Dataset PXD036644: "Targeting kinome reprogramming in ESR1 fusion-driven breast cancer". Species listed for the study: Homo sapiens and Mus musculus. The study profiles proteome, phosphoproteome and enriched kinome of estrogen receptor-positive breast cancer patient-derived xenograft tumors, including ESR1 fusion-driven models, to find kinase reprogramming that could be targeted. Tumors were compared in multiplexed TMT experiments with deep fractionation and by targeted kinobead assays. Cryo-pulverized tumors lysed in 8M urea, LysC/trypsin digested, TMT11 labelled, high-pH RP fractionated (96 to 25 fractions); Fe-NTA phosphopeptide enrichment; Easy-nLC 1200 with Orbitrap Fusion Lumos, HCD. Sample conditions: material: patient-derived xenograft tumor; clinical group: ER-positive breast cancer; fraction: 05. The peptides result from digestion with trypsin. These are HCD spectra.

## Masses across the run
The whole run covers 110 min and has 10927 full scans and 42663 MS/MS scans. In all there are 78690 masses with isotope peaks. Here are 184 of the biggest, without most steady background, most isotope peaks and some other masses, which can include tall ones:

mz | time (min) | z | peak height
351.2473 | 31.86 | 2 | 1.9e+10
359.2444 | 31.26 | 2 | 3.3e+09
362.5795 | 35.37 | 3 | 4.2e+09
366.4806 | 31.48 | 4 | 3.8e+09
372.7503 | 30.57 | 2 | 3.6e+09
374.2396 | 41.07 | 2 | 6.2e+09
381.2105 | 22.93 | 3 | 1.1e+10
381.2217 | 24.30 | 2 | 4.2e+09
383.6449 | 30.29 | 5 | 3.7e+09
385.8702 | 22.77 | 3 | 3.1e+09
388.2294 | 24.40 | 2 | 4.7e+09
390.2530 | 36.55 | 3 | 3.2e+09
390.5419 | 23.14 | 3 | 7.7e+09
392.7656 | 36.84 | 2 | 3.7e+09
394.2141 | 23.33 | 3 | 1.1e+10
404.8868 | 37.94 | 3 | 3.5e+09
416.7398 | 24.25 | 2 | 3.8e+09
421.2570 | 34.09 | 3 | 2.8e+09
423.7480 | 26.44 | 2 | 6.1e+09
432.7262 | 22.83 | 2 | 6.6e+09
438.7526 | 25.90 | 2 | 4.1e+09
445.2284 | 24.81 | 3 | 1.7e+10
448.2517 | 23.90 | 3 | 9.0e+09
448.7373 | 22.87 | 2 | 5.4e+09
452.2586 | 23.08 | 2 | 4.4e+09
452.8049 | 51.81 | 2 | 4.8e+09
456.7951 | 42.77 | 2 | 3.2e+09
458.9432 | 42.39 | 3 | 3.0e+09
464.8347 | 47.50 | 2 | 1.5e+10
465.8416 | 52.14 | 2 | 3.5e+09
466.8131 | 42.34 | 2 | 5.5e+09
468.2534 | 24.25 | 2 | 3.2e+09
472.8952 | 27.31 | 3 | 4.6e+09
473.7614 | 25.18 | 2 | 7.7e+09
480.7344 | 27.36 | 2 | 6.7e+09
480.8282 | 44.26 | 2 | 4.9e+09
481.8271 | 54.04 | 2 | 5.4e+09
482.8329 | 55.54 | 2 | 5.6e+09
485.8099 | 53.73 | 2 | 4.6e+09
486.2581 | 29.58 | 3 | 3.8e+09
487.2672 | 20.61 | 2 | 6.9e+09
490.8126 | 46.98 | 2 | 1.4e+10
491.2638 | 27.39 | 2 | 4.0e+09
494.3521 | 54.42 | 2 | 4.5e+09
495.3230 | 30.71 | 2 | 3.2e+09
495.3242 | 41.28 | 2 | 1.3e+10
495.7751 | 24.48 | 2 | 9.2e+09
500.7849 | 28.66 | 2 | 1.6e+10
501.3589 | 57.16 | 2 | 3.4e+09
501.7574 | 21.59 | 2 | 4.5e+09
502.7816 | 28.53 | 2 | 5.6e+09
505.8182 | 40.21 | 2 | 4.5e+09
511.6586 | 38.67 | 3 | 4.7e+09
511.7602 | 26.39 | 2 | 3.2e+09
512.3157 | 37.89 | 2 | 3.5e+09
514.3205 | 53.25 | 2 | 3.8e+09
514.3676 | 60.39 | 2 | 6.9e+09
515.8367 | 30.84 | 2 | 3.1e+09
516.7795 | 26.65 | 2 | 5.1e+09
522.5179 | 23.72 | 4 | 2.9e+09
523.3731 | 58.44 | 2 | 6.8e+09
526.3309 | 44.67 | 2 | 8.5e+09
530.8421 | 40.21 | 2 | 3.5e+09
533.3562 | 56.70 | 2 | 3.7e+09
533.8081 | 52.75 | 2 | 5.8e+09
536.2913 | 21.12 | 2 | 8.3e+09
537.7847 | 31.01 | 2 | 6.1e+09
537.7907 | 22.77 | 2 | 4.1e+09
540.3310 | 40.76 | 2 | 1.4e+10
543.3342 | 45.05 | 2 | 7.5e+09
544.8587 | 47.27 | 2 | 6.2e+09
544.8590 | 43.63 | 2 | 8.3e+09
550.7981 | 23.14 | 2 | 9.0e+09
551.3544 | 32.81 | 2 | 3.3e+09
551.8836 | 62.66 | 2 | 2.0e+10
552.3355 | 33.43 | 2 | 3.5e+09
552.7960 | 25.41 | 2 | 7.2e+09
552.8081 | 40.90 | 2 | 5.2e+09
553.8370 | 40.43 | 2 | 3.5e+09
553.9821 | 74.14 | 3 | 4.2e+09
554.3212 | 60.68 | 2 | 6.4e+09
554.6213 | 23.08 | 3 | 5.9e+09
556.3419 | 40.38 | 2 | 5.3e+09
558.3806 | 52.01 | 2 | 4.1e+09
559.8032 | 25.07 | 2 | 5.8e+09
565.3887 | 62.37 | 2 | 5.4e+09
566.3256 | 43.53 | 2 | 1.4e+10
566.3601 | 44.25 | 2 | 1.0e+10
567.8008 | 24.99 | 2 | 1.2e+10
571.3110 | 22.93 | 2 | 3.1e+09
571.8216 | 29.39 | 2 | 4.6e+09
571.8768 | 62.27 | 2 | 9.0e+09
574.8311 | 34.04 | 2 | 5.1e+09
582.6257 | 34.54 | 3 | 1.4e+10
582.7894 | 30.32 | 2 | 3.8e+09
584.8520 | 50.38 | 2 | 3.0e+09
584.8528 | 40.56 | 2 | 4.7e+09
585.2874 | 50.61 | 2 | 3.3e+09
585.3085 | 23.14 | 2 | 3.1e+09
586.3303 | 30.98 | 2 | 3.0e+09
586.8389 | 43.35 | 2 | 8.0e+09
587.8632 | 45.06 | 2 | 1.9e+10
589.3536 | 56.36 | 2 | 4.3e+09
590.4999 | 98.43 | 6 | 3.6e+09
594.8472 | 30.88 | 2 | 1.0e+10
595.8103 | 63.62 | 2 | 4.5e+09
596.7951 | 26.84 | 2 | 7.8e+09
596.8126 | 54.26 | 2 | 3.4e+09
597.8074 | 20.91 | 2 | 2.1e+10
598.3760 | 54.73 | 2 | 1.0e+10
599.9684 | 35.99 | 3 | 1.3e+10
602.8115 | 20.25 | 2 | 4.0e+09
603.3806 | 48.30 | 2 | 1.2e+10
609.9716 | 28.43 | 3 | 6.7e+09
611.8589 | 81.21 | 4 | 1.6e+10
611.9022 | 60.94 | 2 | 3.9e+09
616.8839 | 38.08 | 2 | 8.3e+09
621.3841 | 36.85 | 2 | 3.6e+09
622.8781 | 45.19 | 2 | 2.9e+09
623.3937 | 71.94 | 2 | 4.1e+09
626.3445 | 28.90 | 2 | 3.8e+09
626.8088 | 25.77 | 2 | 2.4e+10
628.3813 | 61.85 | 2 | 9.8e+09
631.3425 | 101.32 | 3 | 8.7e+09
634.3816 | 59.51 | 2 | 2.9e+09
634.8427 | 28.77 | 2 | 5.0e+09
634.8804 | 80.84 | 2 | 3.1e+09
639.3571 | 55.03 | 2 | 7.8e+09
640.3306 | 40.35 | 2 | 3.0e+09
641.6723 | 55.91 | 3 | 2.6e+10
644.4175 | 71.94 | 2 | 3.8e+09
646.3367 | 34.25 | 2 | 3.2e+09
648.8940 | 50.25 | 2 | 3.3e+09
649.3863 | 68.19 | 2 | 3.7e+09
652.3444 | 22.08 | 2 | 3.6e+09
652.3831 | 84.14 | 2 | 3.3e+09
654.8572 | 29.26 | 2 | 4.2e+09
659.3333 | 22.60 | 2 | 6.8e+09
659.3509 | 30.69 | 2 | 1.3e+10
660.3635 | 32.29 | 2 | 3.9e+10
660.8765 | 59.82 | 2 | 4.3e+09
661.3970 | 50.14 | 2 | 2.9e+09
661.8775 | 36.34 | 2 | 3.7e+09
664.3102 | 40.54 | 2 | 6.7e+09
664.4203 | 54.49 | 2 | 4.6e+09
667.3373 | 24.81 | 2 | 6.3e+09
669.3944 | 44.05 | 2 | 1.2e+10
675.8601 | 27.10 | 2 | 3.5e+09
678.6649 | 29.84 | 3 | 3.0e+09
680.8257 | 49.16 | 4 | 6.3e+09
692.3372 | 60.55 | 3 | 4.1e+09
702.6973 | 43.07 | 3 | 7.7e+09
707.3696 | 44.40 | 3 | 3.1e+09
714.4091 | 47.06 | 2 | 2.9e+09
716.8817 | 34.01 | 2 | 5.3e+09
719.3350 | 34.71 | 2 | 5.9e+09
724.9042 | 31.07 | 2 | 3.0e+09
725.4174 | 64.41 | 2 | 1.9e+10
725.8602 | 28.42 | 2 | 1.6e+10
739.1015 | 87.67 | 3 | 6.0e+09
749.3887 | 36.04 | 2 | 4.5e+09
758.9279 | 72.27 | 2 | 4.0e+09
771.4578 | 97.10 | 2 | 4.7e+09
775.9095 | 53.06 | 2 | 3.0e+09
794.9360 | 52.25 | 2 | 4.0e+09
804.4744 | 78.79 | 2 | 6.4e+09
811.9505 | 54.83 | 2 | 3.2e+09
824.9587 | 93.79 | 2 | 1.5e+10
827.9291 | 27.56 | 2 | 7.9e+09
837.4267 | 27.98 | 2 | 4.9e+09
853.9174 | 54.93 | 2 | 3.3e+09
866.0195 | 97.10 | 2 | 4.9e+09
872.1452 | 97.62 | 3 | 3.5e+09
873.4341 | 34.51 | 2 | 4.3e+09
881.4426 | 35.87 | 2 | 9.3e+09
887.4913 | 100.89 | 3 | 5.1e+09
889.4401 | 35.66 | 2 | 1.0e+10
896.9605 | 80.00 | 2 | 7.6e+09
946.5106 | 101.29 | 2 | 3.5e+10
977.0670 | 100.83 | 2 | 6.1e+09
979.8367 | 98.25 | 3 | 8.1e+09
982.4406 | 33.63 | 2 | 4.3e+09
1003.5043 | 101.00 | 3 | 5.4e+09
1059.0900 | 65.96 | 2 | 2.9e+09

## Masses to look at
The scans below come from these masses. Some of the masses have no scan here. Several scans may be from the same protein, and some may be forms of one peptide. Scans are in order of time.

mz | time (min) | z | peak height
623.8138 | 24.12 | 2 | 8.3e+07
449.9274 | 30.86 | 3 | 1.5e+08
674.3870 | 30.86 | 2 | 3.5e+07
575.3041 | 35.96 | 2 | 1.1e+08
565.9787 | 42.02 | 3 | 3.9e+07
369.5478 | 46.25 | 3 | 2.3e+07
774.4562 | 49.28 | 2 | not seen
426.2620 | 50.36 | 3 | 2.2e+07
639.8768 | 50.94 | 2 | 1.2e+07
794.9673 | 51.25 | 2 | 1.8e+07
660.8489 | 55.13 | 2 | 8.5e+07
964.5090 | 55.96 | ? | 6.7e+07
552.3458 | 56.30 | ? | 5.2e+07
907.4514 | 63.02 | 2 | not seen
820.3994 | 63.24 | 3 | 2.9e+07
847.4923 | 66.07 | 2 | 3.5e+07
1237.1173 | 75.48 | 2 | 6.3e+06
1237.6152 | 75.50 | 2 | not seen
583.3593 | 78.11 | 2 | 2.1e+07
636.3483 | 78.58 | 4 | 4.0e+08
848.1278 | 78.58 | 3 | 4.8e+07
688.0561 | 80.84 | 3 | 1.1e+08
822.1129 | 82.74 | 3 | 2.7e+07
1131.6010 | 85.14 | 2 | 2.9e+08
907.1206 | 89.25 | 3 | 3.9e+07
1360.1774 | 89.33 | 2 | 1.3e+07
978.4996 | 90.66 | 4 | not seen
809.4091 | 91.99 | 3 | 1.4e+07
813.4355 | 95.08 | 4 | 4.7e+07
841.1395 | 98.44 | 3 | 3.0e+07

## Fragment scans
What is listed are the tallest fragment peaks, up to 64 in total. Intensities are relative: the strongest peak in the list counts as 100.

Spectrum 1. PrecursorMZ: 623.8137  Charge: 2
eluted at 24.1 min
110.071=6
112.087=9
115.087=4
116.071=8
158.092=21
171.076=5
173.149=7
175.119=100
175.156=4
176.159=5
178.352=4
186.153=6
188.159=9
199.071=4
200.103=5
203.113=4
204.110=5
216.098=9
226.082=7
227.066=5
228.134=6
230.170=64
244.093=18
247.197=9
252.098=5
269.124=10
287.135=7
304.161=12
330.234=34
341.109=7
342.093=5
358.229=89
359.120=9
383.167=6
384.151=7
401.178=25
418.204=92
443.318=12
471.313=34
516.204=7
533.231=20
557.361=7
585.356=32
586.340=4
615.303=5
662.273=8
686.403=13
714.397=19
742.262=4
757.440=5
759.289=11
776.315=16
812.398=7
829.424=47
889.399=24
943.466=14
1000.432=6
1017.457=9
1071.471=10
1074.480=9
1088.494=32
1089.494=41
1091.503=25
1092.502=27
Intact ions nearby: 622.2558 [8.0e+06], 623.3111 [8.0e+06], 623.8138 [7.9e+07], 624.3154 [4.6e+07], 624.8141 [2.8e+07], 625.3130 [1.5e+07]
Peak annotations: 175.119 is y1, 304.161 is y2, 418.204 is y3, 533.231 is y4, 662.273 is y5, 776.315 is y6, 889.399 is y7, 358.229 is b1, 471.313 is b2, 585.356 is b3, 714.397 is b4, 829.424 is b5, 943.466 is b6, 158.092 is y1-NH3, 287.135 is y2-NH3, 401.178 is y3-NH3, 516.204 is y4-NH3, 759.289 is y6-NH3, 812.398 is b5-NH3, 330.234 is a1, 443.318 is a2, 557.361 is a3, 686.403 is a4, 615.303 is prec-NH3++, 216.098 is int. NE-CO, 226.082 is int. NE-H2O, 228.134 is int. IN, 244.093 is int. NE, 341.109 is int. NED-H2O, 359.120 is int. NED, 112.087 is imm R-NH3, 230.170 is whole tag
Peptide: [+229.1629]-QINEDNER
P(correct): 0.99

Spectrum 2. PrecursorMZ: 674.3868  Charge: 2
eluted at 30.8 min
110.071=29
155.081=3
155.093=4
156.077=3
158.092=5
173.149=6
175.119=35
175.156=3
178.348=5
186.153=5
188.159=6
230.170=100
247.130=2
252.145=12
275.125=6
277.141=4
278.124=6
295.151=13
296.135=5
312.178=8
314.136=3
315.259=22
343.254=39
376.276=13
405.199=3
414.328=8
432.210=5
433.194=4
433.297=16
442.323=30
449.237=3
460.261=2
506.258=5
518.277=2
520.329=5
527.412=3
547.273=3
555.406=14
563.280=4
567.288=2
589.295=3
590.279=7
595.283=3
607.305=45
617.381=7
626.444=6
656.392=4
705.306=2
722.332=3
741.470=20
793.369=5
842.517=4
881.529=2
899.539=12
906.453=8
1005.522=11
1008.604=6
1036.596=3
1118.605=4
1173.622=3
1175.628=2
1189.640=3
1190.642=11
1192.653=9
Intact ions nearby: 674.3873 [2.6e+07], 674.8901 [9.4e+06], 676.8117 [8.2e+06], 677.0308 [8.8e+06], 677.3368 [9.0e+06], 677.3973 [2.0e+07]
Peak annotations: 175.119 is y1, 312.178 is y2, 449.237 is y3, 506.258 is y4, 607.305 is y5, 722.332 is y6, 793.369 is y7, 906.453 is y8, 1005.522 is y9, 343.254 is b1, 442.323 is b2, 555.406 is b3, 626.444 is b4, 741.470 is b5, 842.517 is b6, 899.539 is b7, 1036.596 is b8, 158.092 is y1-NH3, 295.151 is y2-NH3, 432.210 is y3-NH3, 589.295 is y5-H2O, 590.279 is y5-NH3, 705.306 is y6-NH3, 881.529 is b7-H2O, 315.259 is a1, 414.328 is a2, 527.412 is a3, 1008.604 is a8, 247.130 is int. HH-CO, 275.125 is int. HH, 278.124 is int. TGH-H2O, 296.135 is int. TGH, 433.194 is int. TGHH, 110.071 is imm H, 230.170 is whole tag
Peptide: [+229.1629]-LVIADTGHHR
P(correct): 0.99

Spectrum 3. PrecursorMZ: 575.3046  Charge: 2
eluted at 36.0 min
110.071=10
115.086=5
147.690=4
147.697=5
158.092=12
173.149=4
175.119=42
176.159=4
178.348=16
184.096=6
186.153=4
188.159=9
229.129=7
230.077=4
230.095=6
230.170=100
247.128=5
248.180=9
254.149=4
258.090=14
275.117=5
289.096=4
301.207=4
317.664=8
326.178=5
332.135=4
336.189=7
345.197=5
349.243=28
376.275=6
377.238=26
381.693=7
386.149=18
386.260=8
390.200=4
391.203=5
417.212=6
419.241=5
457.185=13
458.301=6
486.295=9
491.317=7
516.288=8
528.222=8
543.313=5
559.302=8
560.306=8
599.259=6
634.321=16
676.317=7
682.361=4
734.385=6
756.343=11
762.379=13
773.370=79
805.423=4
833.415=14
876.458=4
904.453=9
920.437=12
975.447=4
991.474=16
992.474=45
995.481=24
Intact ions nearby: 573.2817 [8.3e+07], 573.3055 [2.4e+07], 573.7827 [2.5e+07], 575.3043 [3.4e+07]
Peak annotations: 175.119 is y1, 516.288 is y5, 676.317 is y6, 773.370 is y7, 377.238 is b1, 634.321 is b3, 762.379 is b4, 833.415 is b5, 904.453 is b6, 158.092 is y1-NH3, 229.129 is y2-NH3, 756.343 is y7-NH3, 349.243 is a1, 734.385 is a4, 805.423 is a5, 876.458 is a6, 386.149 is int. PC[+57.0215]Q, 457.185 is int. PC[+57.0215]QA, 528.222 is int. PC[+57.0215]QAA, 599.259 is int. PC[+57.0215]QAAA, 230.170 is whole tag
Peptide: [+229.1629]-FPC[+57.0215]QAAAR
P(correct): 0.99

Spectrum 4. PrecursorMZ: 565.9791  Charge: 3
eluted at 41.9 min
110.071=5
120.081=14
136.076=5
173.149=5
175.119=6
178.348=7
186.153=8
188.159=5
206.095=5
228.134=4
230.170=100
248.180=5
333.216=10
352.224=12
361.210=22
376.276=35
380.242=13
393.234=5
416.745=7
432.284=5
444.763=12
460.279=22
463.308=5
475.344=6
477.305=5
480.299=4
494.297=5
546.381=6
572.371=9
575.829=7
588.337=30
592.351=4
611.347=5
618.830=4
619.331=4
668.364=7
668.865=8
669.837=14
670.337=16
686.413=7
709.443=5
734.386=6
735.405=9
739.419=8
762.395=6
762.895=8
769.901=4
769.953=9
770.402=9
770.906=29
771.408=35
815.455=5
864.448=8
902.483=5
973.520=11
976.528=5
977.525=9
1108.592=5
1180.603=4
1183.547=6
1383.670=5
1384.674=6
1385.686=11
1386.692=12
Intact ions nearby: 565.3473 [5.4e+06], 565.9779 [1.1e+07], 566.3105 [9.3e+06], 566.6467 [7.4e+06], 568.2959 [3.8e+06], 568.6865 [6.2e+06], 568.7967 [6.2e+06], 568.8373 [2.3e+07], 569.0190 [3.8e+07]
Peak annotations: 376.276 is y1, 352.224 is y4++, 416.745 is y5++, 1108.592 is y7, 618.830 is y8++, 668.364 is y9++, 361.210 is b1, 460.279 is b2, 588.337 is b3, 735.405 is b4, 864.448 is b5, 572.371 is y3-NH3, 686.413 is y4-NH3, 815.455 is y5-NH3, 333.216 is a1, 432.284 is a2, 120.081 is imm F, 230.170 is whole tag, 619.331 is y8++ M+1, 668.865 is y9++ M+1
Peptide: [+229.1629]-MVQFEENGRK[+229.1629]
P(correct): 0.99

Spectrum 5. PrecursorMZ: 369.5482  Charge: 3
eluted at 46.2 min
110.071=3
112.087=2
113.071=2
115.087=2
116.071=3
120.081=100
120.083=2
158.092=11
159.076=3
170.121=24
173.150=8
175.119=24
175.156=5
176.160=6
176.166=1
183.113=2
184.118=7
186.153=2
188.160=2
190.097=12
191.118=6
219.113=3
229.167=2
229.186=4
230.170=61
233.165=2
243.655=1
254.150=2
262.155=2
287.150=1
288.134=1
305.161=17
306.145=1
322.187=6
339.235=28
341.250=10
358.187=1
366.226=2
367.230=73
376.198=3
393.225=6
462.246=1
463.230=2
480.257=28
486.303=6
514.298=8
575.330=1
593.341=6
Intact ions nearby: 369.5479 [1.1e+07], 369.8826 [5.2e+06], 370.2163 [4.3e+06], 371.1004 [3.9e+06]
Peak annotations: 175.119 is y1, 322.187 is y2, 393.225 is y3, 480.257 is y4, 593.341 is y5, 367.230 is b1, 184.118 is b1++, 514.298 is b2, 158.092 is y1-NH3, 305.161 is y2-NH3, 376.198 is y3-NH3, 462.246 is y4-H2O, 463.230 is y4-NH3, 575.330 is y5-H2O, 339.235 is a1, 486.303 is a2, 159.076 is int. SA, 191.118 is int. AF-CO, 219.113 is int. AF, 288.134 is int. SAF-H2O, 306.145 is int. SAF, 110.071 is imm H, 112.087 is imm R-NH3, 120.081 is imm F, 230.170 is whole tag
Peptide: [+229.1629]-HFLSAFR
P(correct): 0.99

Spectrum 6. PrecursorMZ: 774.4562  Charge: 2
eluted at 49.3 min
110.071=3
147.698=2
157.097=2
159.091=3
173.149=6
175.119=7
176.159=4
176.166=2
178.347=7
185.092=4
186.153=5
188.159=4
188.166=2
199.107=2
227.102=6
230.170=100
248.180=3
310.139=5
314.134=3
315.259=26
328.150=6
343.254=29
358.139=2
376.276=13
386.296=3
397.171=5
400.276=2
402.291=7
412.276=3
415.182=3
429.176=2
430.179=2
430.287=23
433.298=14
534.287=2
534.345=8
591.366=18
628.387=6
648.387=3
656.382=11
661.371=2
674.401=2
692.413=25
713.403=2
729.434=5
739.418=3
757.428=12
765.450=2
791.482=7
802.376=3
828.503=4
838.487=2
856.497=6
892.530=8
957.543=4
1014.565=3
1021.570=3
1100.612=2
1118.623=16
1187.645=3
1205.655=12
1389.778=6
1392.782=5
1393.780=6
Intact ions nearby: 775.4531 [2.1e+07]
Peak annotations: 376.276 is y1, 433.298 is y2, 534.345 is y3, 591.366 is y4, 692.413 is y5, 791.482 is y6, 892.530 is y7, 1021.570 is y8, 1118.623 is y9, 1205.655 is y10, 343.254 is b1, 430.287 is b2, 656.382 is b4, 757.428 is b5, 856.497 is b6, 957.543 is b7, 1014.565 is b8, 674.401 is y5-H2O, 1100.612 is y9-H2O, 1187.645 is y10-H2O, 412.276 is b2-H2O, 739.418 is b5-H2O, 838.487 is b6-H2O, 315.259 is a1, 402.291 is a2, 628.387 is a4, 729.434 is a5, 828.503 is a6, 765.450 is prec-H2O++, 157.097 is int. SP-CO, 185.092 is int. SP, 199.107 is int. PE-CO, 227.102 is int. PE, 310.139 is int. PET-H2O, 314.134 is int. SPE, 328.150 is int. PET, 415.182 is int. SPET, 230.170 is whole tag
Peptide: [+229.1629]-ISPETVTGTGK[+229.1629]
P(correct): 0.99

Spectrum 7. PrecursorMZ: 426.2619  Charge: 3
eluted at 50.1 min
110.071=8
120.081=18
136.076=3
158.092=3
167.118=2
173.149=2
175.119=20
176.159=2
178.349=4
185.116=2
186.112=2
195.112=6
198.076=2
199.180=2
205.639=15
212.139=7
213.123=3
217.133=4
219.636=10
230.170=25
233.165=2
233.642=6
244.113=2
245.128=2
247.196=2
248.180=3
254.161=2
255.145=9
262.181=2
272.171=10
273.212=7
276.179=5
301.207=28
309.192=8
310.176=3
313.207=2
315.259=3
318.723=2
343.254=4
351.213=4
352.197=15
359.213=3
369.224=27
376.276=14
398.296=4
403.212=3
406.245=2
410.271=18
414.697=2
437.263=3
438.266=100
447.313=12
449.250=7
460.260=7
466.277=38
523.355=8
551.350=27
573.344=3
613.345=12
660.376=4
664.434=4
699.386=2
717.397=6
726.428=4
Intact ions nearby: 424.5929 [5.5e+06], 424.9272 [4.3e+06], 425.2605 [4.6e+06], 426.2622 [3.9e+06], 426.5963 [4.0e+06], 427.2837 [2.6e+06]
Peak annotations: 175.119 is y1, 272.171 is y2, 369.224 is y3, 185.116 is y3++, 466.277 is y4, 233.642 is y4++, 613.345 is y5, 726.428 is y6, 301.207 is b1, 438.266 is b2, 219.636 is b2++, 551.350 is b3, 276.179 is b3++, 664.434 is b4, 158.092 is y1-NH3, 254.161 is y2-H2O, 255.145 is y2-NH3, 351.213 is y3-H2O, 352.197 is y3-NH3, 449.250 is y4-NH3, 273.212 is a1, 410.271 is a2, 523.355 is a3, 167.118 is int. PP-CO, 195.112 is int. PP, 217.133 is int. FP-CO, 245.128 is int. FP, 110.071 is imm H, 120.081 is imm F, 230.170 is whole tag
Peptide: [+229.1629]-AHLLFPPPR
P(correct): 0.99

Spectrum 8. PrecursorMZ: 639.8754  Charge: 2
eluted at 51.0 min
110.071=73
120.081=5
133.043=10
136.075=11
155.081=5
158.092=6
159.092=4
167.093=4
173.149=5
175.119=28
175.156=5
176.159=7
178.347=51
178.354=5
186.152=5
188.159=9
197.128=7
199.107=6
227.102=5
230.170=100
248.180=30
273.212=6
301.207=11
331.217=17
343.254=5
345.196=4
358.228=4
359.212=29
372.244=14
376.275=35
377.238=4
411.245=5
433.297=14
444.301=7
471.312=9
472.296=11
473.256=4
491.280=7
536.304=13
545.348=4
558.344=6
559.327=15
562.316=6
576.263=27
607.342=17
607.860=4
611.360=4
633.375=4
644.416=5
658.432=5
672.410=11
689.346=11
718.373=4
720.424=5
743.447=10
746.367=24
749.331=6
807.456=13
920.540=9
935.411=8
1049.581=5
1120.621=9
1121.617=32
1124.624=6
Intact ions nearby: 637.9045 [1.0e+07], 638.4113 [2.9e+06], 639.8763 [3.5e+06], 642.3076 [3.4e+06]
Peak annotations: 376.275 is y1, 536.304 is y2, 607.342 is y3, 720.424 is y4, 807.456 is y5, 920.540 is y6, 359.212 is b1, 472.296 is b2, 559.327 is b3, 672.410 is b4, 743.447 is b5, 331.217 is a1, 444.301 is a2, 644.416 is a4, 133.043 is imm C(cam), 230.170 is whole tag
Peptide: [+229.1629]-EISLAC[+57.0215]K[+229.1629]
P(correct): 0.99

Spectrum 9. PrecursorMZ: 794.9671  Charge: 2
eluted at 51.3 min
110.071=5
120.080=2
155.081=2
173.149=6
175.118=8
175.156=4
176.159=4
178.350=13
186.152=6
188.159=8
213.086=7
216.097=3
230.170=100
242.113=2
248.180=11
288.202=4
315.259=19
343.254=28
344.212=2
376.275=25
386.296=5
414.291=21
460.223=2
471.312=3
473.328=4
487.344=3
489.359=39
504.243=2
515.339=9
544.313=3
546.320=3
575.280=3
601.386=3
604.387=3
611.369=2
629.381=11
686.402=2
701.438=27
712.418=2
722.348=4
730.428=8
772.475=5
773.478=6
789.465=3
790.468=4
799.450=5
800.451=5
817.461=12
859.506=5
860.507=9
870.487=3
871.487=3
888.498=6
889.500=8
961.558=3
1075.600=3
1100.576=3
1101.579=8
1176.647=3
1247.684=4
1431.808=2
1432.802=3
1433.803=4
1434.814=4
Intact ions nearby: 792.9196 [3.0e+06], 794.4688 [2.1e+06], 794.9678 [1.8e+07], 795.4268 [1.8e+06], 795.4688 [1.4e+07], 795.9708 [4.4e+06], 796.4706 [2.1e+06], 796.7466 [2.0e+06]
Peak annotations: 376.275 is y1, 489.359 is y2, 604.387 is y3, 701.438 is y4, 772.475 is y5, 859.506 is y6, 343.254 is b1, 414.291 is b2, 515.339 is b3, 629.381 is b4, 730.428 is b5, 817.461 is b6, 888.498 is b7, 1100.576 is b9, 611.369 is b4-H2O, 712.418 is b5-H2O, 799.450 is b6-H2O, 870.487 is b7-H2O, 315.259 is a1, 386.296 is a2, 487.344 is a3, 601.386 is a4, 789.465 is a6, 860.507 is a7, 213.086 is int. PD, 216.097 is int. TN, 230.170 is whole tag, 800.451 is b6-H2O M+1, 871.487 is b7-H2O M+1
Peptide: [+229.1629]-LATNTSAPDLK[+229.1629]
P(correct): 0.99

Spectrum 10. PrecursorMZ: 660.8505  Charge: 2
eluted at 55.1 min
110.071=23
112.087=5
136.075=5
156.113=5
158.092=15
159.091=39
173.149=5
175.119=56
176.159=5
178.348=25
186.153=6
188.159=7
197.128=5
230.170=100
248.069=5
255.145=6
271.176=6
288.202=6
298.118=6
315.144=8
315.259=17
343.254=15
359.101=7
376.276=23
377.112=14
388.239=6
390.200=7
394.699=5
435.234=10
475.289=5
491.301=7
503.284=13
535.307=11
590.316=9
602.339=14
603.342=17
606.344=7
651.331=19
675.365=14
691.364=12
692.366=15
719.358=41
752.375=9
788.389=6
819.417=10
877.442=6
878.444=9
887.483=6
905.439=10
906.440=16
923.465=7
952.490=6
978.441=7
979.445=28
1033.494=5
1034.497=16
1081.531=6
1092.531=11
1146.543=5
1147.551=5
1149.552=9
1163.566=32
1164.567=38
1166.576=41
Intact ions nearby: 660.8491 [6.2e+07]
Peak annotations: 175.119 is y1, 288.202 is y2, 602.339 is y4, 978.441 is y7, 343.254 is b1, 503.284 is b2, 590.316 is b3, 719.358 is b4, 905.439 is b5, 1033.494 is b6, 158.092 is y1-NH3, 271.176 is y2-NH3, 315.259 is a1, 475.289 is a2, 691.364 is a4, 877.442 is a5, 359.101 is int. C[+57.0215]SE-H2O, 377.112 is int. C[+57.0215]SE, 112.087 is imm R-NH3, 159.091 is imm W, 230.170 is whole tag
Peptide: [+229.1629]-IC[+57.0215]SEWQIR
P(correct): 0.99

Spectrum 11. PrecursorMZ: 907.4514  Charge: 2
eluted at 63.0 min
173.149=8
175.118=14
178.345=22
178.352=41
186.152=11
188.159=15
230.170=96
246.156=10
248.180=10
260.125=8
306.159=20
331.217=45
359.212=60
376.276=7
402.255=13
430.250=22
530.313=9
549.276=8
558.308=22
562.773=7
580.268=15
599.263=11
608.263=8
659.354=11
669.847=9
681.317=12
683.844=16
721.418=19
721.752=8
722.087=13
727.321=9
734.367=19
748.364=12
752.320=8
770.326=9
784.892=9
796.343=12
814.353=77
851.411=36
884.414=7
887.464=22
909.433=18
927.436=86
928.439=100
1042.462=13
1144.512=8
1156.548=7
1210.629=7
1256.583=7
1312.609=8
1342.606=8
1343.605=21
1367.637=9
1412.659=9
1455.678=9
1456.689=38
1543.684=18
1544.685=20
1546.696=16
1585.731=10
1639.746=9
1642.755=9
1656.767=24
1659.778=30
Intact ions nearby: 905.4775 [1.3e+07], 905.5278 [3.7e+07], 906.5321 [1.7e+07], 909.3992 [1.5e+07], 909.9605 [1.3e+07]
Peak annotations: 599.263 is y5, 927.436 is y8, 1042.462 is y9, 1256.583 is y11, 1455.678 is y13, 359.212 is b1, 430.250 is b2, 558.308 is b3, 659.354 is b4, 887.464 is b6, 909.433 is y8-H2O, 1367.637 is y12-NH3, 331.217 is a1, 402.255 is a2, 530.313 is a3, 230.170 is whole tag, 928.439 is y8 M+1
Peptide: [+229.1629]-EAQTLDSQIQETSI with a sodium ion in place of a proton (+21.982 Da); the site is not settled
P(correct): 0.90

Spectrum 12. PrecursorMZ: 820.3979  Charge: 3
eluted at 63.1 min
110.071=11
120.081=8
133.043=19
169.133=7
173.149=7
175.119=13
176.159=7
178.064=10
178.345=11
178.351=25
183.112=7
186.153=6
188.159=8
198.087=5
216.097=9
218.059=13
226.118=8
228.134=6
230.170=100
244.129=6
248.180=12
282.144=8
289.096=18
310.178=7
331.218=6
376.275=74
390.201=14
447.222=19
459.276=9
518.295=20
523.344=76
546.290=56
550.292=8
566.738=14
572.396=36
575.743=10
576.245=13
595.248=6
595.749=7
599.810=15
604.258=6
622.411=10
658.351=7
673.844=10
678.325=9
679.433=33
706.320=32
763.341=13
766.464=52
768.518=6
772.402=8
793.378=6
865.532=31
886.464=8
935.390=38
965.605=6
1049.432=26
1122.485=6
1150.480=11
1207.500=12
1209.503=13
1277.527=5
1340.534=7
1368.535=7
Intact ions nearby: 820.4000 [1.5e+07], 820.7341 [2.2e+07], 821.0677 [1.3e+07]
Peak annotations: 376.275 is y1, 523.344 is y2, 622.411 is y3, 679.433 is y4, 766.464 is y5, 865.532 is y6, 390.201 is b1, 447.222 is b2, 546.290 is b3, 706.320 is b4, 763.341 is b5, 935.390 is b7, 1049.432 is b8, 1150.480 is b9, 1207.500 is b10, 518.295 is a3, 678.325 is a4, 1122.485 is a9, 198.087 is int. NT-H2O, 216.097 is int. NT, 218.059 is int. C[+57.0215]G, 226.118 is int. VSG-H2O, 228.134 is int. QV, 244.129 is int. VSG, 289.096 is int. C[+57.0215]Q, 120.081 is imm F, 133.043 is imm C(cam), 230.170 is whole tag
Peptide: [+229.1629]-C[+57.0215]GVC[+57.0215]GGDNTGC[+57.0215]QVVSGVFK[+229.1629]
P(correct): 0.99

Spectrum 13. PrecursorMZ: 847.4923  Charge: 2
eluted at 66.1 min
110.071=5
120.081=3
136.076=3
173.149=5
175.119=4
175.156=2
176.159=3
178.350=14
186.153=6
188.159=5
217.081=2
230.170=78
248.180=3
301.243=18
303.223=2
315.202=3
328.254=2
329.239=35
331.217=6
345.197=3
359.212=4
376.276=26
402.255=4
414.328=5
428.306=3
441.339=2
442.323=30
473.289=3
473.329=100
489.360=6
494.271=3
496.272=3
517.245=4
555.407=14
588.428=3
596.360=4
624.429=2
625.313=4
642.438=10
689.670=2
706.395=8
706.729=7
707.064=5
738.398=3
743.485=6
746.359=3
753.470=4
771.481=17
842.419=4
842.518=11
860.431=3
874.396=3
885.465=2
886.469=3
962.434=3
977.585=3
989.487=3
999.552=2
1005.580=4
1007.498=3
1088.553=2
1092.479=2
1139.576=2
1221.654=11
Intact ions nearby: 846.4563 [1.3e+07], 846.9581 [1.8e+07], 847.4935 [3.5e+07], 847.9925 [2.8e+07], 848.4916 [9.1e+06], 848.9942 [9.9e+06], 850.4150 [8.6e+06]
Peak annotations: 376.276 is y1, 473.329 is y2, 1139.576 is y8, 329.239 is b1, 442.323 is b2, 555.407 is b3, 642.438 is b4, 771.481 is b5, 842.518 is b6, 1005.580 is b7, 1221.654 is b9, 624.429 is b4-H2O, 753.470 is b5-H2O, 301.243 is a1, 414.328 is a2, 743.485 is a5, 977.585 is a7, 217.081 is int. SE, 136.076 is imm Y, 230.170 is whole tag
Peptide: [+229.1629]-VILSEAYTDPK[+229.1629]
P(correct): 0.99

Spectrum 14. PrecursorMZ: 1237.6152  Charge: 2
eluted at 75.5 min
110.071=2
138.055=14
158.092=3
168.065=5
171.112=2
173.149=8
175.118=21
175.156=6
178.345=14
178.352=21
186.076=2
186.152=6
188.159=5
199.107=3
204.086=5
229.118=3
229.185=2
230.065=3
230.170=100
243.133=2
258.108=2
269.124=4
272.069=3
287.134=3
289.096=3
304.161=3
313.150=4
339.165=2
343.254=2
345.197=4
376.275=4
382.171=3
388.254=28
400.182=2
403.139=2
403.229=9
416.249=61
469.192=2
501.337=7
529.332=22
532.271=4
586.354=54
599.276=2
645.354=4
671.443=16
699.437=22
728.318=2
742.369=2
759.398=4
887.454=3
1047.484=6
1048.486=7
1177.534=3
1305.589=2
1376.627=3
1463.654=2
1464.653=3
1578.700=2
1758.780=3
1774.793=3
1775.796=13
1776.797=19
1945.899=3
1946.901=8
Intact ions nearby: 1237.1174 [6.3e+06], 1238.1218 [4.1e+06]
Peak annotations: 175.118 is y1, 304.161 is y2, 403.229 is y3, 532.271 is y4, 645.354 is y5, 759.398 is y6, 887.454 is y7, 1047.484 is y8, 1775.796 is y15, 1945.899 is y17, 416.249 is b1, 529.332 is b2, 586.354 is b3, 699.437 is b4, 158.092 is y1-NH3, 287.134 is y2-NH3, 742.369 is y6-NH3, 388.254 is a1, 501.337 is a2, 671.443 is a4, 171.112 is int. IG, 199.107 is int. PT, 229.118 is int. EV, 243.133 is int. LE, 289.096 is int. C[+57.0215]Q, 313.150 is int. PTN, 400.182 is int. PTNS, 403.139 is int. C[+57.0215]QN, 230.170 is whole tag, 1048.486 is y8 M+1, 1776.797 is y15 M+1
Peptide: [+229.1629]-WIGLPTNSAQ[+0.9840]EC[+57.0215]QNLEVER
P(correct): 0.95

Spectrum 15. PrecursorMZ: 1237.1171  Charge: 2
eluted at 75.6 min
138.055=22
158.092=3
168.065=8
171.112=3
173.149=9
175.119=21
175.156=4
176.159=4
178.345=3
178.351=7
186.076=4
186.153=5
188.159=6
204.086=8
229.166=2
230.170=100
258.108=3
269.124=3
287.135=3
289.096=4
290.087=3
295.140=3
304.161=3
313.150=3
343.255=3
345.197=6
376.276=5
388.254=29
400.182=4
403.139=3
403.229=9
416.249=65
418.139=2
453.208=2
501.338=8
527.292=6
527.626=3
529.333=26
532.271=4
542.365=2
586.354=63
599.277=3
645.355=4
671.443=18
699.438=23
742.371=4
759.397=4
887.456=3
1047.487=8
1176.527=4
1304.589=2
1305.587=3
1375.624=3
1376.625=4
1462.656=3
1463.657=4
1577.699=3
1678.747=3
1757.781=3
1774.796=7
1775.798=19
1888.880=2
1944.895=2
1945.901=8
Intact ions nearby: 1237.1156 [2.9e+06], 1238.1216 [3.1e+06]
Relative to scan 14, this peptide measures about 1.00 Da lighter. The peaks in common include that scan's y1, y2, y3, y4, y5, y6, y7 and y8. Shifted by that mass: scan 14's y15 to 1774.796, y17 to 1944.895.
Peak annotations: 175.119 is y1, 304.161 is y2, 403.229 is y3, 532.271 is y4, 645.355 is y5, 759.397 is y6, 887.456 is y7, 1047.487 is y8, 1176.527 is y9, 1304.589 is y10, 1375.624 is y11, 1462.656 is y12, 1774.796 is y15, 1944.895 is y17, 416.249 is b1, 529.333 is b2, 586.354 is b3, 699.438 is b4, 158.092 is y1-NH3, 287.135 is y2-NH3, 742.371 is y6-NH3, 1757.781 is y15-NH3, 388.254 is a1, 501.338 is a2, 671.443 is a4, 171.112 is int. IG, 258.108 is int. QE, 289.096 is int. C[+57.0215]Q, 295.140 is int. PTN-H2O, 313.150 is int. PTN, 400.182 is int. PTNS, 403.139 is int. C[+57.0215]QN, 418.139 is int. QEC[+57.0215], 599.277 is int. PTNSAQ, 230.170 is whole tag, 1305.587 is y10 M+1, 1376.625 is y11 M+1, 1463.657 is y12 M+1
Peptide: [+229.1629]-WIGLPTNSAQEC[+57.0215]QNLEVER
P(correct): 0.99

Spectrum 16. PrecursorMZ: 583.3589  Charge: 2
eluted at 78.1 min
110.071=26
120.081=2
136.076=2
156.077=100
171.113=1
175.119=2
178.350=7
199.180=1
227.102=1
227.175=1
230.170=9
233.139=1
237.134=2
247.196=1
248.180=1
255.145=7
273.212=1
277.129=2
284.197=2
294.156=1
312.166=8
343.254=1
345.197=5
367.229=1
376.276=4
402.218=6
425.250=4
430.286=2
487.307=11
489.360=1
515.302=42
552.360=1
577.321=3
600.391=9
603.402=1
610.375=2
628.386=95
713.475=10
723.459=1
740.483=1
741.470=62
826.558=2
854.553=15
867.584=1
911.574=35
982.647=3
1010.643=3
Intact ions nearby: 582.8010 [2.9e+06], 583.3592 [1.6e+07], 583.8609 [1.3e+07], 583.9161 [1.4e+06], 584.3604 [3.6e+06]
Peak annotations: 156.077 is y1, 255.145 is y2, 312.166 is y3, 425.250 is y4, 345.197 is b1, 402.218 is b2, 515.302 is b3, 628.386 is b4, 741.470 is b5, 854.553 is b6, 911.574 is b7, 1010.643 is b8, 237.134 is y2-H2O, 294.156 is y3-H2O, 610.375 is b4-H2O, 723.459 is b5-H2O, 487.307 is a3, 600.391 is a4, 713.475 is a5, 826.558 is a6, 982.647 is a8, 171.113 is int. GL, 199.180 is int. LL-CO, 227.175 is int. LL, 284.197 is int. GLL, 110.071 is imm H, 230.170 is whole tag
Peptide: [+229.1629]-DGLLIIGVH
P(correct): 0.99

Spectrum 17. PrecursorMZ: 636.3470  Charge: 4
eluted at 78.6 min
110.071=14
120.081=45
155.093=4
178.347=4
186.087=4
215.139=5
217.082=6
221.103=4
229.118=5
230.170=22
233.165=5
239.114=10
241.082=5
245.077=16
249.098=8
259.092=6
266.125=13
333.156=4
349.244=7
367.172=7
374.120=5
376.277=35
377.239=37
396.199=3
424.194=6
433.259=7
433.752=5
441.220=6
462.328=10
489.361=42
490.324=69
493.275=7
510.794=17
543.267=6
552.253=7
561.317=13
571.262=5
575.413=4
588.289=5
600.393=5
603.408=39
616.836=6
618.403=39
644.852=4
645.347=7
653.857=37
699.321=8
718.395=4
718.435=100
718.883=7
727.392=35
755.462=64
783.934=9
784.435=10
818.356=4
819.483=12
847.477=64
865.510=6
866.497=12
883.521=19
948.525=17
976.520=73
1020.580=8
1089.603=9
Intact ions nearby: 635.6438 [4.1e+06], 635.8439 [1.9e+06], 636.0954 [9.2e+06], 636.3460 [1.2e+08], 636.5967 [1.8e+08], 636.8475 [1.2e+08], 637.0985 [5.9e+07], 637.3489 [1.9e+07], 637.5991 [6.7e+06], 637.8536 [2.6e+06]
Peak annotations: 376.277 is y1, 489.361 is y2, 618.403 is y3, 755.462 is y4, 883.521 is y5, 1020.580 is y6, 510.794 is y6++, 561.317 is y7++, 653.857 is y9++, 727.392 is y10++, 783.934 is y11++, 377.239 is b1, 490.324 is b2, 603.408 is b3, 718.435 is b4, 847.477 is b5, 976.520 is b6, 1089.603 is b7, 600.393 is y3-H2O, 865.510 is y5-H2O, 866.497 is y5-NH3, 433.259 is y5-H2O++, 433.752 is y5-NH3++, 616.836 is y8-NH3++, 644.852 is y9-H2O++, 645.347 is y9-NH3++, 718.883 is y10-NH3++, 349.244 is a1, 462.328 is a2, 575.413 is a3, 819.483 is a5, 948.525 is a6, 186.087 is int. GQ, 217.082 is int. DE-CO, 221.103 is int. TH-H2O, 229.118 is int. ID, 239.114 is int. TH, 241.082 is int. EE-H2O, 245.077 is int. DE, 259.092 is int. EE, 266.125 is int. HQ, 333.156 is int. FGQ, 367.172 is int. QTH, 374.120 is int. DEE, 424.194 is int. GQTH, 110.071 is imm H, 120.081 is imm F, 230.170 is whole tag, 784.435 is y11++ M+1
Peptide: [+229.1629]-FIIDEELFGQTHQHELK[+229.1629]
P(correct): 0.99

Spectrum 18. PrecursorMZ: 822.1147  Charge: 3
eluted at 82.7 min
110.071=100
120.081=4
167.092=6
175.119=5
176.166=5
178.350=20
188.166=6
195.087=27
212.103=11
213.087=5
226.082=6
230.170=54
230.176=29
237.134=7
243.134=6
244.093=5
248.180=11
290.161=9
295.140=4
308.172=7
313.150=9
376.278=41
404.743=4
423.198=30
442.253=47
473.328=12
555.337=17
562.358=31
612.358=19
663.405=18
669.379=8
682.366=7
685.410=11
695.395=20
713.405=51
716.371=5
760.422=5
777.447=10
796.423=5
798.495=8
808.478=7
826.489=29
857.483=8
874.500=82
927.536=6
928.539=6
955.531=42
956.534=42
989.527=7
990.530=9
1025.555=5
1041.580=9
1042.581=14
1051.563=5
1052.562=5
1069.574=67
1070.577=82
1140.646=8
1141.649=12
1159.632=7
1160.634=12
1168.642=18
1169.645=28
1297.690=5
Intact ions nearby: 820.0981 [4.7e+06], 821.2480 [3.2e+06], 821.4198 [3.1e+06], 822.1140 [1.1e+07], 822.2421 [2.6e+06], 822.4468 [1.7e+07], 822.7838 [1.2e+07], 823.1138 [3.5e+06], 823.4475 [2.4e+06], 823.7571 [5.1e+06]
Peak annotations: 376.278 is y1, 562.358 is y2, 663.405 is y3, 777.447 is y4, 874.500 is y5, 989.527 is y6, 1159.632 is y8, 442.253 is b2, 555.337 is b3, 612.358 is b4, 713.405 is b5, 826.489 is b6, 955.531 is b7, 1069.574 is b8, 1168.642 is b9, 760.422 is y4-NH3, 695.395 is b5-H2O, 808.478 is b6-H2O, 1051.563 is b8-H2O, 685.410 is a5, 798.495 is a6, 927.536 is a7, 1041.580 is a8, 1140.646 is a9, 167.092 is int. HG-CO, 195.087 is int. HG, 212.103 is int. PN, 213.087 is int. DP, 226.082 is int. EN-H2O, 237.134 is int. VH, 243.134 is int. LE, 244.093 is int. EN, 295.140 is int. PNT-H2O, 308.172 is int. HGL, 313.150 is int. PNT, 423.198 is int. HGLD, 110.071 is imm H, 230.170 is whole tag, 928.539 is a7 M+1, 956.534 is b7 M+1, 1052.562 is b8-H2O M+1, 1070.577 is b8 M+1
Peptide: [+229.1629]-PDLGTLENVHGLDPNTWK[+229.1629]
P(correct): 0.99

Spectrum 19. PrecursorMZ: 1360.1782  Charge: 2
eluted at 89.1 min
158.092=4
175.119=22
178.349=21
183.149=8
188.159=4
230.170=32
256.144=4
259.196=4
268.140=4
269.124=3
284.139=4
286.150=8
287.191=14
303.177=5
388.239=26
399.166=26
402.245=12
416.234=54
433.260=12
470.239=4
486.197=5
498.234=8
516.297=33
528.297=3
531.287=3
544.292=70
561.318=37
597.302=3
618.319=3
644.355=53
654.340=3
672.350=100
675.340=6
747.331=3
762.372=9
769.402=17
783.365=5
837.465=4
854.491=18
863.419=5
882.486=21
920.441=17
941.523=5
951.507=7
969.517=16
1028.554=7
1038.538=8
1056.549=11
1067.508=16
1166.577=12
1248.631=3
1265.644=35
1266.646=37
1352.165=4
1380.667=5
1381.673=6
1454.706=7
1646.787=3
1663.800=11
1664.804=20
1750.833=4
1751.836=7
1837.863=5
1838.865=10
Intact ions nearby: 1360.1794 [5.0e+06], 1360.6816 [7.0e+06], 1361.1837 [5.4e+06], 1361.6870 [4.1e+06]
Peak annotations: 175.119 is y1, 303.177 is y2, 402.245 is y3, 531.287 is y4, 618.319 is y5, 675.340 is y6, 762.372 is y7, 863.419 is y8, 920.441 is y9, 1067.508 is y10, 1166.577 is y11, 1265.644 is y12, 1380.667 is y13, 1663.800 is y15, 1750.833 is y16, 1837.863 is y17, 287.191 is b1, 416.234 is b2, 544.292 is b3, 672.350 is b4, 769.402 is b5, 882.486 is b6, 969.517 is b7, 1056.549 is b8, 1454.706 is b11, 158.092 is y1-NH3, 286.150 is y2-NH3, 1646.787 is y15-NH3, 654.340 is b4-H2O, 951.507 is b7-H2O, 1038.538 is b8-H2O, 259.196 is a1, 388.239 is a2, 516.297 is a3, 644.355 is a4, 854.491 is a6, 941.523 is a7, 1028.554 is a8, 256.144 is int. PW-CO, 284.139 is int. PW, 399.166 is int. PWD, 486.197 is int. SPWD, 498.234 is int. PWDV, 597.302 is int. PWDVV, 230.170 is whole tag, 1266.646 is y12 M+1, 1381.673 is y13 M+1, 1664.804 is y15 M+1, 1751.836 is y16 M+1, 1838.865 is y17 M+1
Peptide: [+229.1629]-GEQQPISSPWDVVFGTSGSEVQR
P(correct): 0.99

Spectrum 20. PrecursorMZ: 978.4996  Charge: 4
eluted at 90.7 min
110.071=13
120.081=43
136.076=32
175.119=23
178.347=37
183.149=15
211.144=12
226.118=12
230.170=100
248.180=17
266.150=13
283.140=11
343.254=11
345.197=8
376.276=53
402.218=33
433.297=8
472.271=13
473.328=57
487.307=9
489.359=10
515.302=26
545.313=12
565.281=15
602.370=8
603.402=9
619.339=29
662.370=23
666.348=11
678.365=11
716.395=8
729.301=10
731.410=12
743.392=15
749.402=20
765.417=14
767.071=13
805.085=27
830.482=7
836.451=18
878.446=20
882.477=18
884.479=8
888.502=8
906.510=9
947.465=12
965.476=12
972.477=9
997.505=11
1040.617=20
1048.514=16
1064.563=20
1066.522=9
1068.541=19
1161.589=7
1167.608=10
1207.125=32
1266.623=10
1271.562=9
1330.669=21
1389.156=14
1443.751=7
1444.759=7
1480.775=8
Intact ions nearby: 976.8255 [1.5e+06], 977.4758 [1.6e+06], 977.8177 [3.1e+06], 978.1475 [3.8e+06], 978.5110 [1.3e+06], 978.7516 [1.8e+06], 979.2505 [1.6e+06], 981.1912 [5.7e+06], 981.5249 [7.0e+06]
Peak annotations: 175.119 is y1, 882.477 is y7, 997.505 is y8, 1068.541 is y9, 1167.608 is y10, 1330.669 is y11, 1443.751 is y12, 345.197 is b1, 402.218 is b2, 515.302 is b3, 662.370 is b4, 749.402 is b5, 878.446 is b6, 965.476 is b7, 1066.522 is b8, 947.465 is b7-H2O, 1048.514 is b8-H2O, 487.307 is a3, 283.140 is int. PQG, 110.071 is imm H, 120.081 is imm F, 136.076 is imm Y, 230.170 is whole tag, 1444.759 is y12 M+1
Peptide: [+229.1629]-DGIFSESTFNSPQGVAIM[+15.9949]NNIIYVADTENHLIR
P(correct): 0.90

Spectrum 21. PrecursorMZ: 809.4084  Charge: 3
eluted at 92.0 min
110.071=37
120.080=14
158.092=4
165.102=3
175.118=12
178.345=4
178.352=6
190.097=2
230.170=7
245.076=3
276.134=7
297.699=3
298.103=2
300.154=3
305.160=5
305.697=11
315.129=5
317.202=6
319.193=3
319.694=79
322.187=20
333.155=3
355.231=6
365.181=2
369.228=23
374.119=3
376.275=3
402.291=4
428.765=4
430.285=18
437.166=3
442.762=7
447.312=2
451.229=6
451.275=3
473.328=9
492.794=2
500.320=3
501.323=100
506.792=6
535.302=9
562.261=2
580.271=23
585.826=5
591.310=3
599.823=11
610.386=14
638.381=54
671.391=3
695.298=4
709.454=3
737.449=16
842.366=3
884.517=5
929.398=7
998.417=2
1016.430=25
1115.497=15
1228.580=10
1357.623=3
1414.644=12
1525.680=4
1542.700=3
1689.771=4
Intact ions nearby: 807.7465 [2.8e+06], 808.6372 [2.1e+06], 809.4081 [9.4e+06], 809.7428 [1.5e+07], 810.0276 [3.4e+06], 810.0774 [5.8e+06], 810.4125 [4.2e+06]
Peak annotations: 175.118 is y1, 322.187 is y2, 451.229 is y3, 580.271 is y4, 695.298 is y5, 842.366 is y6, 929.398 is y7, 1016.430 is y8, 1115.497 is y9, 1228.580 is y10, 1357.623 is y11, 1414.644 is y12, 1542.700 is y13, 1689.771 is y14, 317.202 is b1, 430.285 is b2, 501.323 is b3, 638.381 is b4, 319.694 is b4++, 737.449 is b5, 369.228 is b5++, 884.517 is b6, 442.762 is b6++, 506.792 is b7++, 535.302 is b8++, 599.823 is b9++, 158.092 is y1-NH3, 305.160 is y2-NH3, 562.261 is y4-H2O, 998.417 is y8-H2O, 1525.680 is y13-NH3, 591.310 is b9-NH3++, 402.291 is a2, 473.328 is a3, 610.386 is a4, 709.454 is a5, 245.076 is int. DE, 276.134 is int. FQ, 300.154 is int. GEL, 315.129 is int. QGE, 333.155 is int. FQG, 374.119 is int. DEE, 437.166 is int. SSFD, 110.071 is imm H, 120.080 is imm F, 230.170 is whole tag
Peptide: [+229.1629]-SLAHVFQGELVSSFDEEFR
P(correct): 0.99

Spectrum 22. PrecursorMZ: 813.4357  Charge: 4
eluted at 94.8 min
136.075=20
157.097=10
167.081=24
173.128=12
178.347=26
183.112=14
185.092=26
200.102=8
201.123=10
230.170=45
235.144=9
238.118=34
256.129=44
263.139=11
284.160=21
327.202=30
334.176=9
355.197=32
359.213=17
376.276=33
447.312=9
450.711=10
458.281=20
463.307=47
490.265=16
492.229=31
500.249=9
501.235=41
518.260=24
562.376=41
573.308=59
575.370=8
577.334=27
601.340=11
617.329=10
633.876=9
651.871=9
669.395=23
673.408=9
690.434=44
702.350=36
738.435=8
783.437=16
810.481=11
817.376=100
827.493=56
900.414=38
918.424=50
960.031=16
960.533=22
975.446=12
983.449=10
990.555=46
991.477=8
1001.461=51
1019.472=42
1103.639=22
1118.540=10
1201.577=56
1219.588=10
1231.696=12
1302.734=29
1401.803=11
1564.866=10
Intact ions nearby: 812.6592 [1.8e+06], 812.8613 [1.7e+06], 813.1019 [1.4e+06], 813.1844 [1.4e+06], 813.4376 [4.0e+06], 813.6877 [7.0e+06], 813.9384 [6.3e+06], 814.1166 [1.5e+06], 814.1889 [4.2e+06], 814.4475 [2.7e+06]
Peak annotations: 376.276 is y1, 463.307 is y2, 562.376 is y3, 690.434 is y4, 827.493 is y5, 990.555 is y6, 1103.639 is y7, 1231.696 is y8, 1302.734 is y9, 651.871 is y9++, 1401.803 is y10, 1564.866 is y11, 960.031 is y15++, 359.213 is b1, 458.281 is b2, 573.308 is b3, 702.350 is b4, 817.376 is b5, 918.424 is b6, 1019.472 is b7, 1118.540 is b8, 1219.588 is b9, 673.408 is y4-NH3, 900.414 is b6-H2O, 1001.461 is b7-H2O, 1201.577 is b9-H2O, 991.477 is a7, 157.097 is int. PS-CO, 167.081 is int. PS-H2O, 173.128 is int. TV-CO, 183.112 is int. TV-H2O, 185.092 is int. PS, 200.102 is int. AQ, 201.123 is int. TV, 235.144 is int. VY-CO, 238.118 is int. PSA-H2O, 256.129 is int. PSA, 263.139 is int. VY, 334.176 is int. AVY, 355.197 is int. PSAV, 518.260 is int. PSAVY, 617.329 is int. PSAVYV, 136.075 is imm Y, 230.170 is whole tag, 960.533 is y15++ M+1
Peptide: [+229.1629]-EVDEDTTVTIPSAVYVAQLYHQVSK[+229.1629]
P(correct): 0.99

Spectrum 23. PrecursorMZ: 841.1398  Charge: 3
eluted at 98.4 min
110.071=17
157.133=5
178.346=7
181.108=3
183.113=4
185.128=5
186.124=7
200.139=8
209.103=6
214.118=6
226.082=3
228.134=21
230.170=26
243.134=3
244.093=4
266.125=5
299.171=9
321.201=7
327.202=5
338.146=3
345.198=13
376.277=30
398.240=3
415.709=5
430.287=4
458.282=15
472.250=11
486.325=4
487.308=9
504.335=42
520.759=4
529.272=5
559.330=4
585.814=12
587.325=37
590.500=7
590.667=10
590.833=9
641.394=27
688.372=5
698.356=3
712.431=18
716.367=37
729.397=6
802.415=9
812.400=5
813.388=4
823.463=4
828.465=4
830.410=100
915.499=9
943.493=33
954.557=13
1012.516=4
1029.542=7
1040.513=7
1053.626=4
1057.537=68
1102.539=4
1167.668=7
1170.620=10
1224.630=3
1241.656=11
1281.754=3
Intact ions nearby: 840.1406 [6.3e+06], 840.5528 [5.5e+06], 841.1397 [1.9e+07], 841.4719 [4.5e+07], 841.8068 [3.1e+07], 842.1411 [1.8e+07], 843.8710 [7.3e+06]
Peak annotations: 376.277 is y1, 504.335 is y2, 641.394 is y3, 321.201 is y3++, 712.431 is y4, 954.557 is y6, 1053.626 is y7, 1167.668 is y8, 345.198 is b1, 458.282 is b2, 587.325 is b3, 716.367 is b4, 830.410 is b5, 943.493 is b6, 1057.537 is b7, 1170.620 is b8, 1241.656 is b9, 486.325 is y2-H2O, 487.308 is y2-NH3, 823.463 is y5-H2O, 698.356 is b4-H2O, 812.400 is b5-H2O, 813.388 is b5-NH3, 1040.513 is b7-NH3, 1224.630 is b9-NH3, 430.287 is a2, 559.330 is a3, 688.372 is a4, 802.415 is a5, 915.499 is a6, 1029.542 is a7, 157.133 is int. IA-CO, 181.108 is int. AH-CO, 185.128 is int. IA, 186.124 is int. NV-CO, 200.139 is int. NL-CO, 209.103 is int. AH, 214.118 is int. NV, 226.082 is int. EN-H2O, 228.134 is int. NL, 243.134 is int. LE, 244.093 is int. EN, 266.125 is int. HQ, 299.171 is int. NIA, 327.202 is int. INV, 338.146 is int. EAH, 398.240 is int. AINV, 110.071 is imm H, 230.170 is whole tag
Peptide: [+229.1629]-DLEENLNIAINVIEAHQK[+229.1629]
P(correct): 0.99

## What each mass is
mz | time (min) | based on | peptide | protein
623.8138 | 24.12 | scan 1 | [+229.1629]-QINEDNER | DHX38
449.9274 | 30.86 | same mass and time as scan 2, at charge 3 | [+229.1629]-LVIADTGHHR | NHLRC2
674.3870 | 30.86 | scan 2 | [+229.1629]-LVIADTGHHR | NHLRC2
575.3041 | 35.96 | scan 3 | [+229.1629]-FPC[+57.0215]QAAAR | FAM83H
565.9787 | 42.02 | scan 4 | [+229.1629]-MVQFEENGRK[+229.1629] | CCT3
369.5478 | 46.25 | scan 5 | [+229.1629]-HFLSAFR | FAM83H
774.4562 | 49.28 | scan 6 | [+229.1629]-ISPETVTGTGK[+229.1629] | MAP4
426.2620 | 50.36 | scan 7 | [+229.1629]-AHLLFPPPR | FAM83H
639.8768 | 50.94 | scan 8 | [+229.1629]-EISLAC[+57.0215]K[+229.1629] | a variant or close relative of MAP4
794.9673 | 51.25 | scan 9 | [+229.1629]-LATNTSAPDLK[+229.1629] | MAP4
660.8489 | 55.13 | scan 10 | [+229.1629]-IC[+57.0215]SEWQIR | THSD4
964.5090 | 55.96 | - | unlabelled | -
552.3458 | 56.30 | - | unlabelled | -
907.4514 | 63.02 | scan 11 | [+229.1629]-EAQTLDSQIQETSI + a sodium ion in place of a proton (+21.982 Da) (site open) | MAP4
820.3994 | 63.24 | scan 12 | [+229.1629]-C[+57.0215]GVC[+57.0215]GGDNTGC[+57.0215]QVVSGVFK[+229.1629] | THSD4
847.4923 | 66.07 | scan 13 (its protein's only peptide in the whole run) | [+229.1629]-VILSEAYTDPK[+229.1629] | Tradd (rests on one peptide)
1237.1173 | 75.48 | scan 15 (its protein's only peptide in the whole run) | [+229.1629]-WIGLPTNSAQEC[+57.0215]QNLEVER | TFDP1 (rests on one peptide)
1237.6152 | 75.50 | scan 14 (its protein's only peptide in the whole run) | [+229.1629]-WIGLPTNSAQ[+0.9840]EC[+57.0215]QNLEVER | TFDP1 (rests on one peptide)
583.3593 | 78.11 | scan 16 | [+229.1629]-DGLLIIGVH | NHLRC2
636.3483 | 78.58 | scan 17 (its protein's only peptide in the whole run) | [+229.1629]-FIIDEELFGQTHQHELK[+229.1629] | Nedd4 (rests on one peptide)
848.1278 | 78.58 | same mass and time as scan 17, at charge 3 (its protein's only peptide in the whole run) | [+229.1629]-FIIDEELFGQTHQHELK[+229.1629] | Nedd4 (rests on one peptide)
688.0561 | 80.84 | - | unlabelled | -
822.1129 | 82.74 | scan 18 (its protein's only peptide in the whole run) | [+229.1629]-PDLGTLENVHGLDPNTWK[+229.1629] | Pitpnb (rests on one peptide)
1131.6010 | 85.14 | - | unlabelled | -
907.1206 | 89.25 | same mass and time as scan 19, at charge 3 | [+229.1629]-GEQQPISSPWDVVFGTSGSEVQR | NHLRC2
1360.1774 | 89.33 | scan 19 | [+229.1629]-GEQQPISSPWDVVFGTSGSEVQR | NHLRC2
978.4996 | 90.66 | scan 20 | [+229.1629]-DGIFSESTFNSPQGVAIM[+15.9949]NNIIYVADTENHLIR | NHLRC2
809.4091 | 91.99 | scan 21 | [+229.1629]-SLAHVFQGELVSSFDEEFR | FAM83H
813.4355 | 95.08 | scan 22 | [+229.1629]-EVDEDTTVTIPSAVYVAQLYHQVSK[+229.1629] | SPC24
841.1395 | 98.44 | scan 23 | [+229.1629]-DLEENLNIAINVIEAHQK[+229.1629] | Atxn10

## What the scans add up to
- Scans 2, 16, 19 and 20: 4 peptides of NHL repeat-containing protein 2 (NHLRC2, Q8NBF2). These scans cover residues 111-119, 238-247, 270-302 and 330-352 of its 726 residues.
- Scans 3, 5, 7 and 21: 4 peptides of Protein FAM83H (FAM83H, Q6ZRV2). These scans cover residues 257-275, 326-334, 349-355 and 548-555 of its 1179 residues.
- Scans 6, 8, 9 and 11: 4 peptides of Microtubule-associated protein 4 (MAP4, P27816) or of its close relatives.
- Scans 10 and 12: 2 peptides of Thrombospondin type-1 domain-containing protein 4 (THSD4, Q6ZMP0). These scans cover residues 401-419 and 735-742 of its 1018 residues.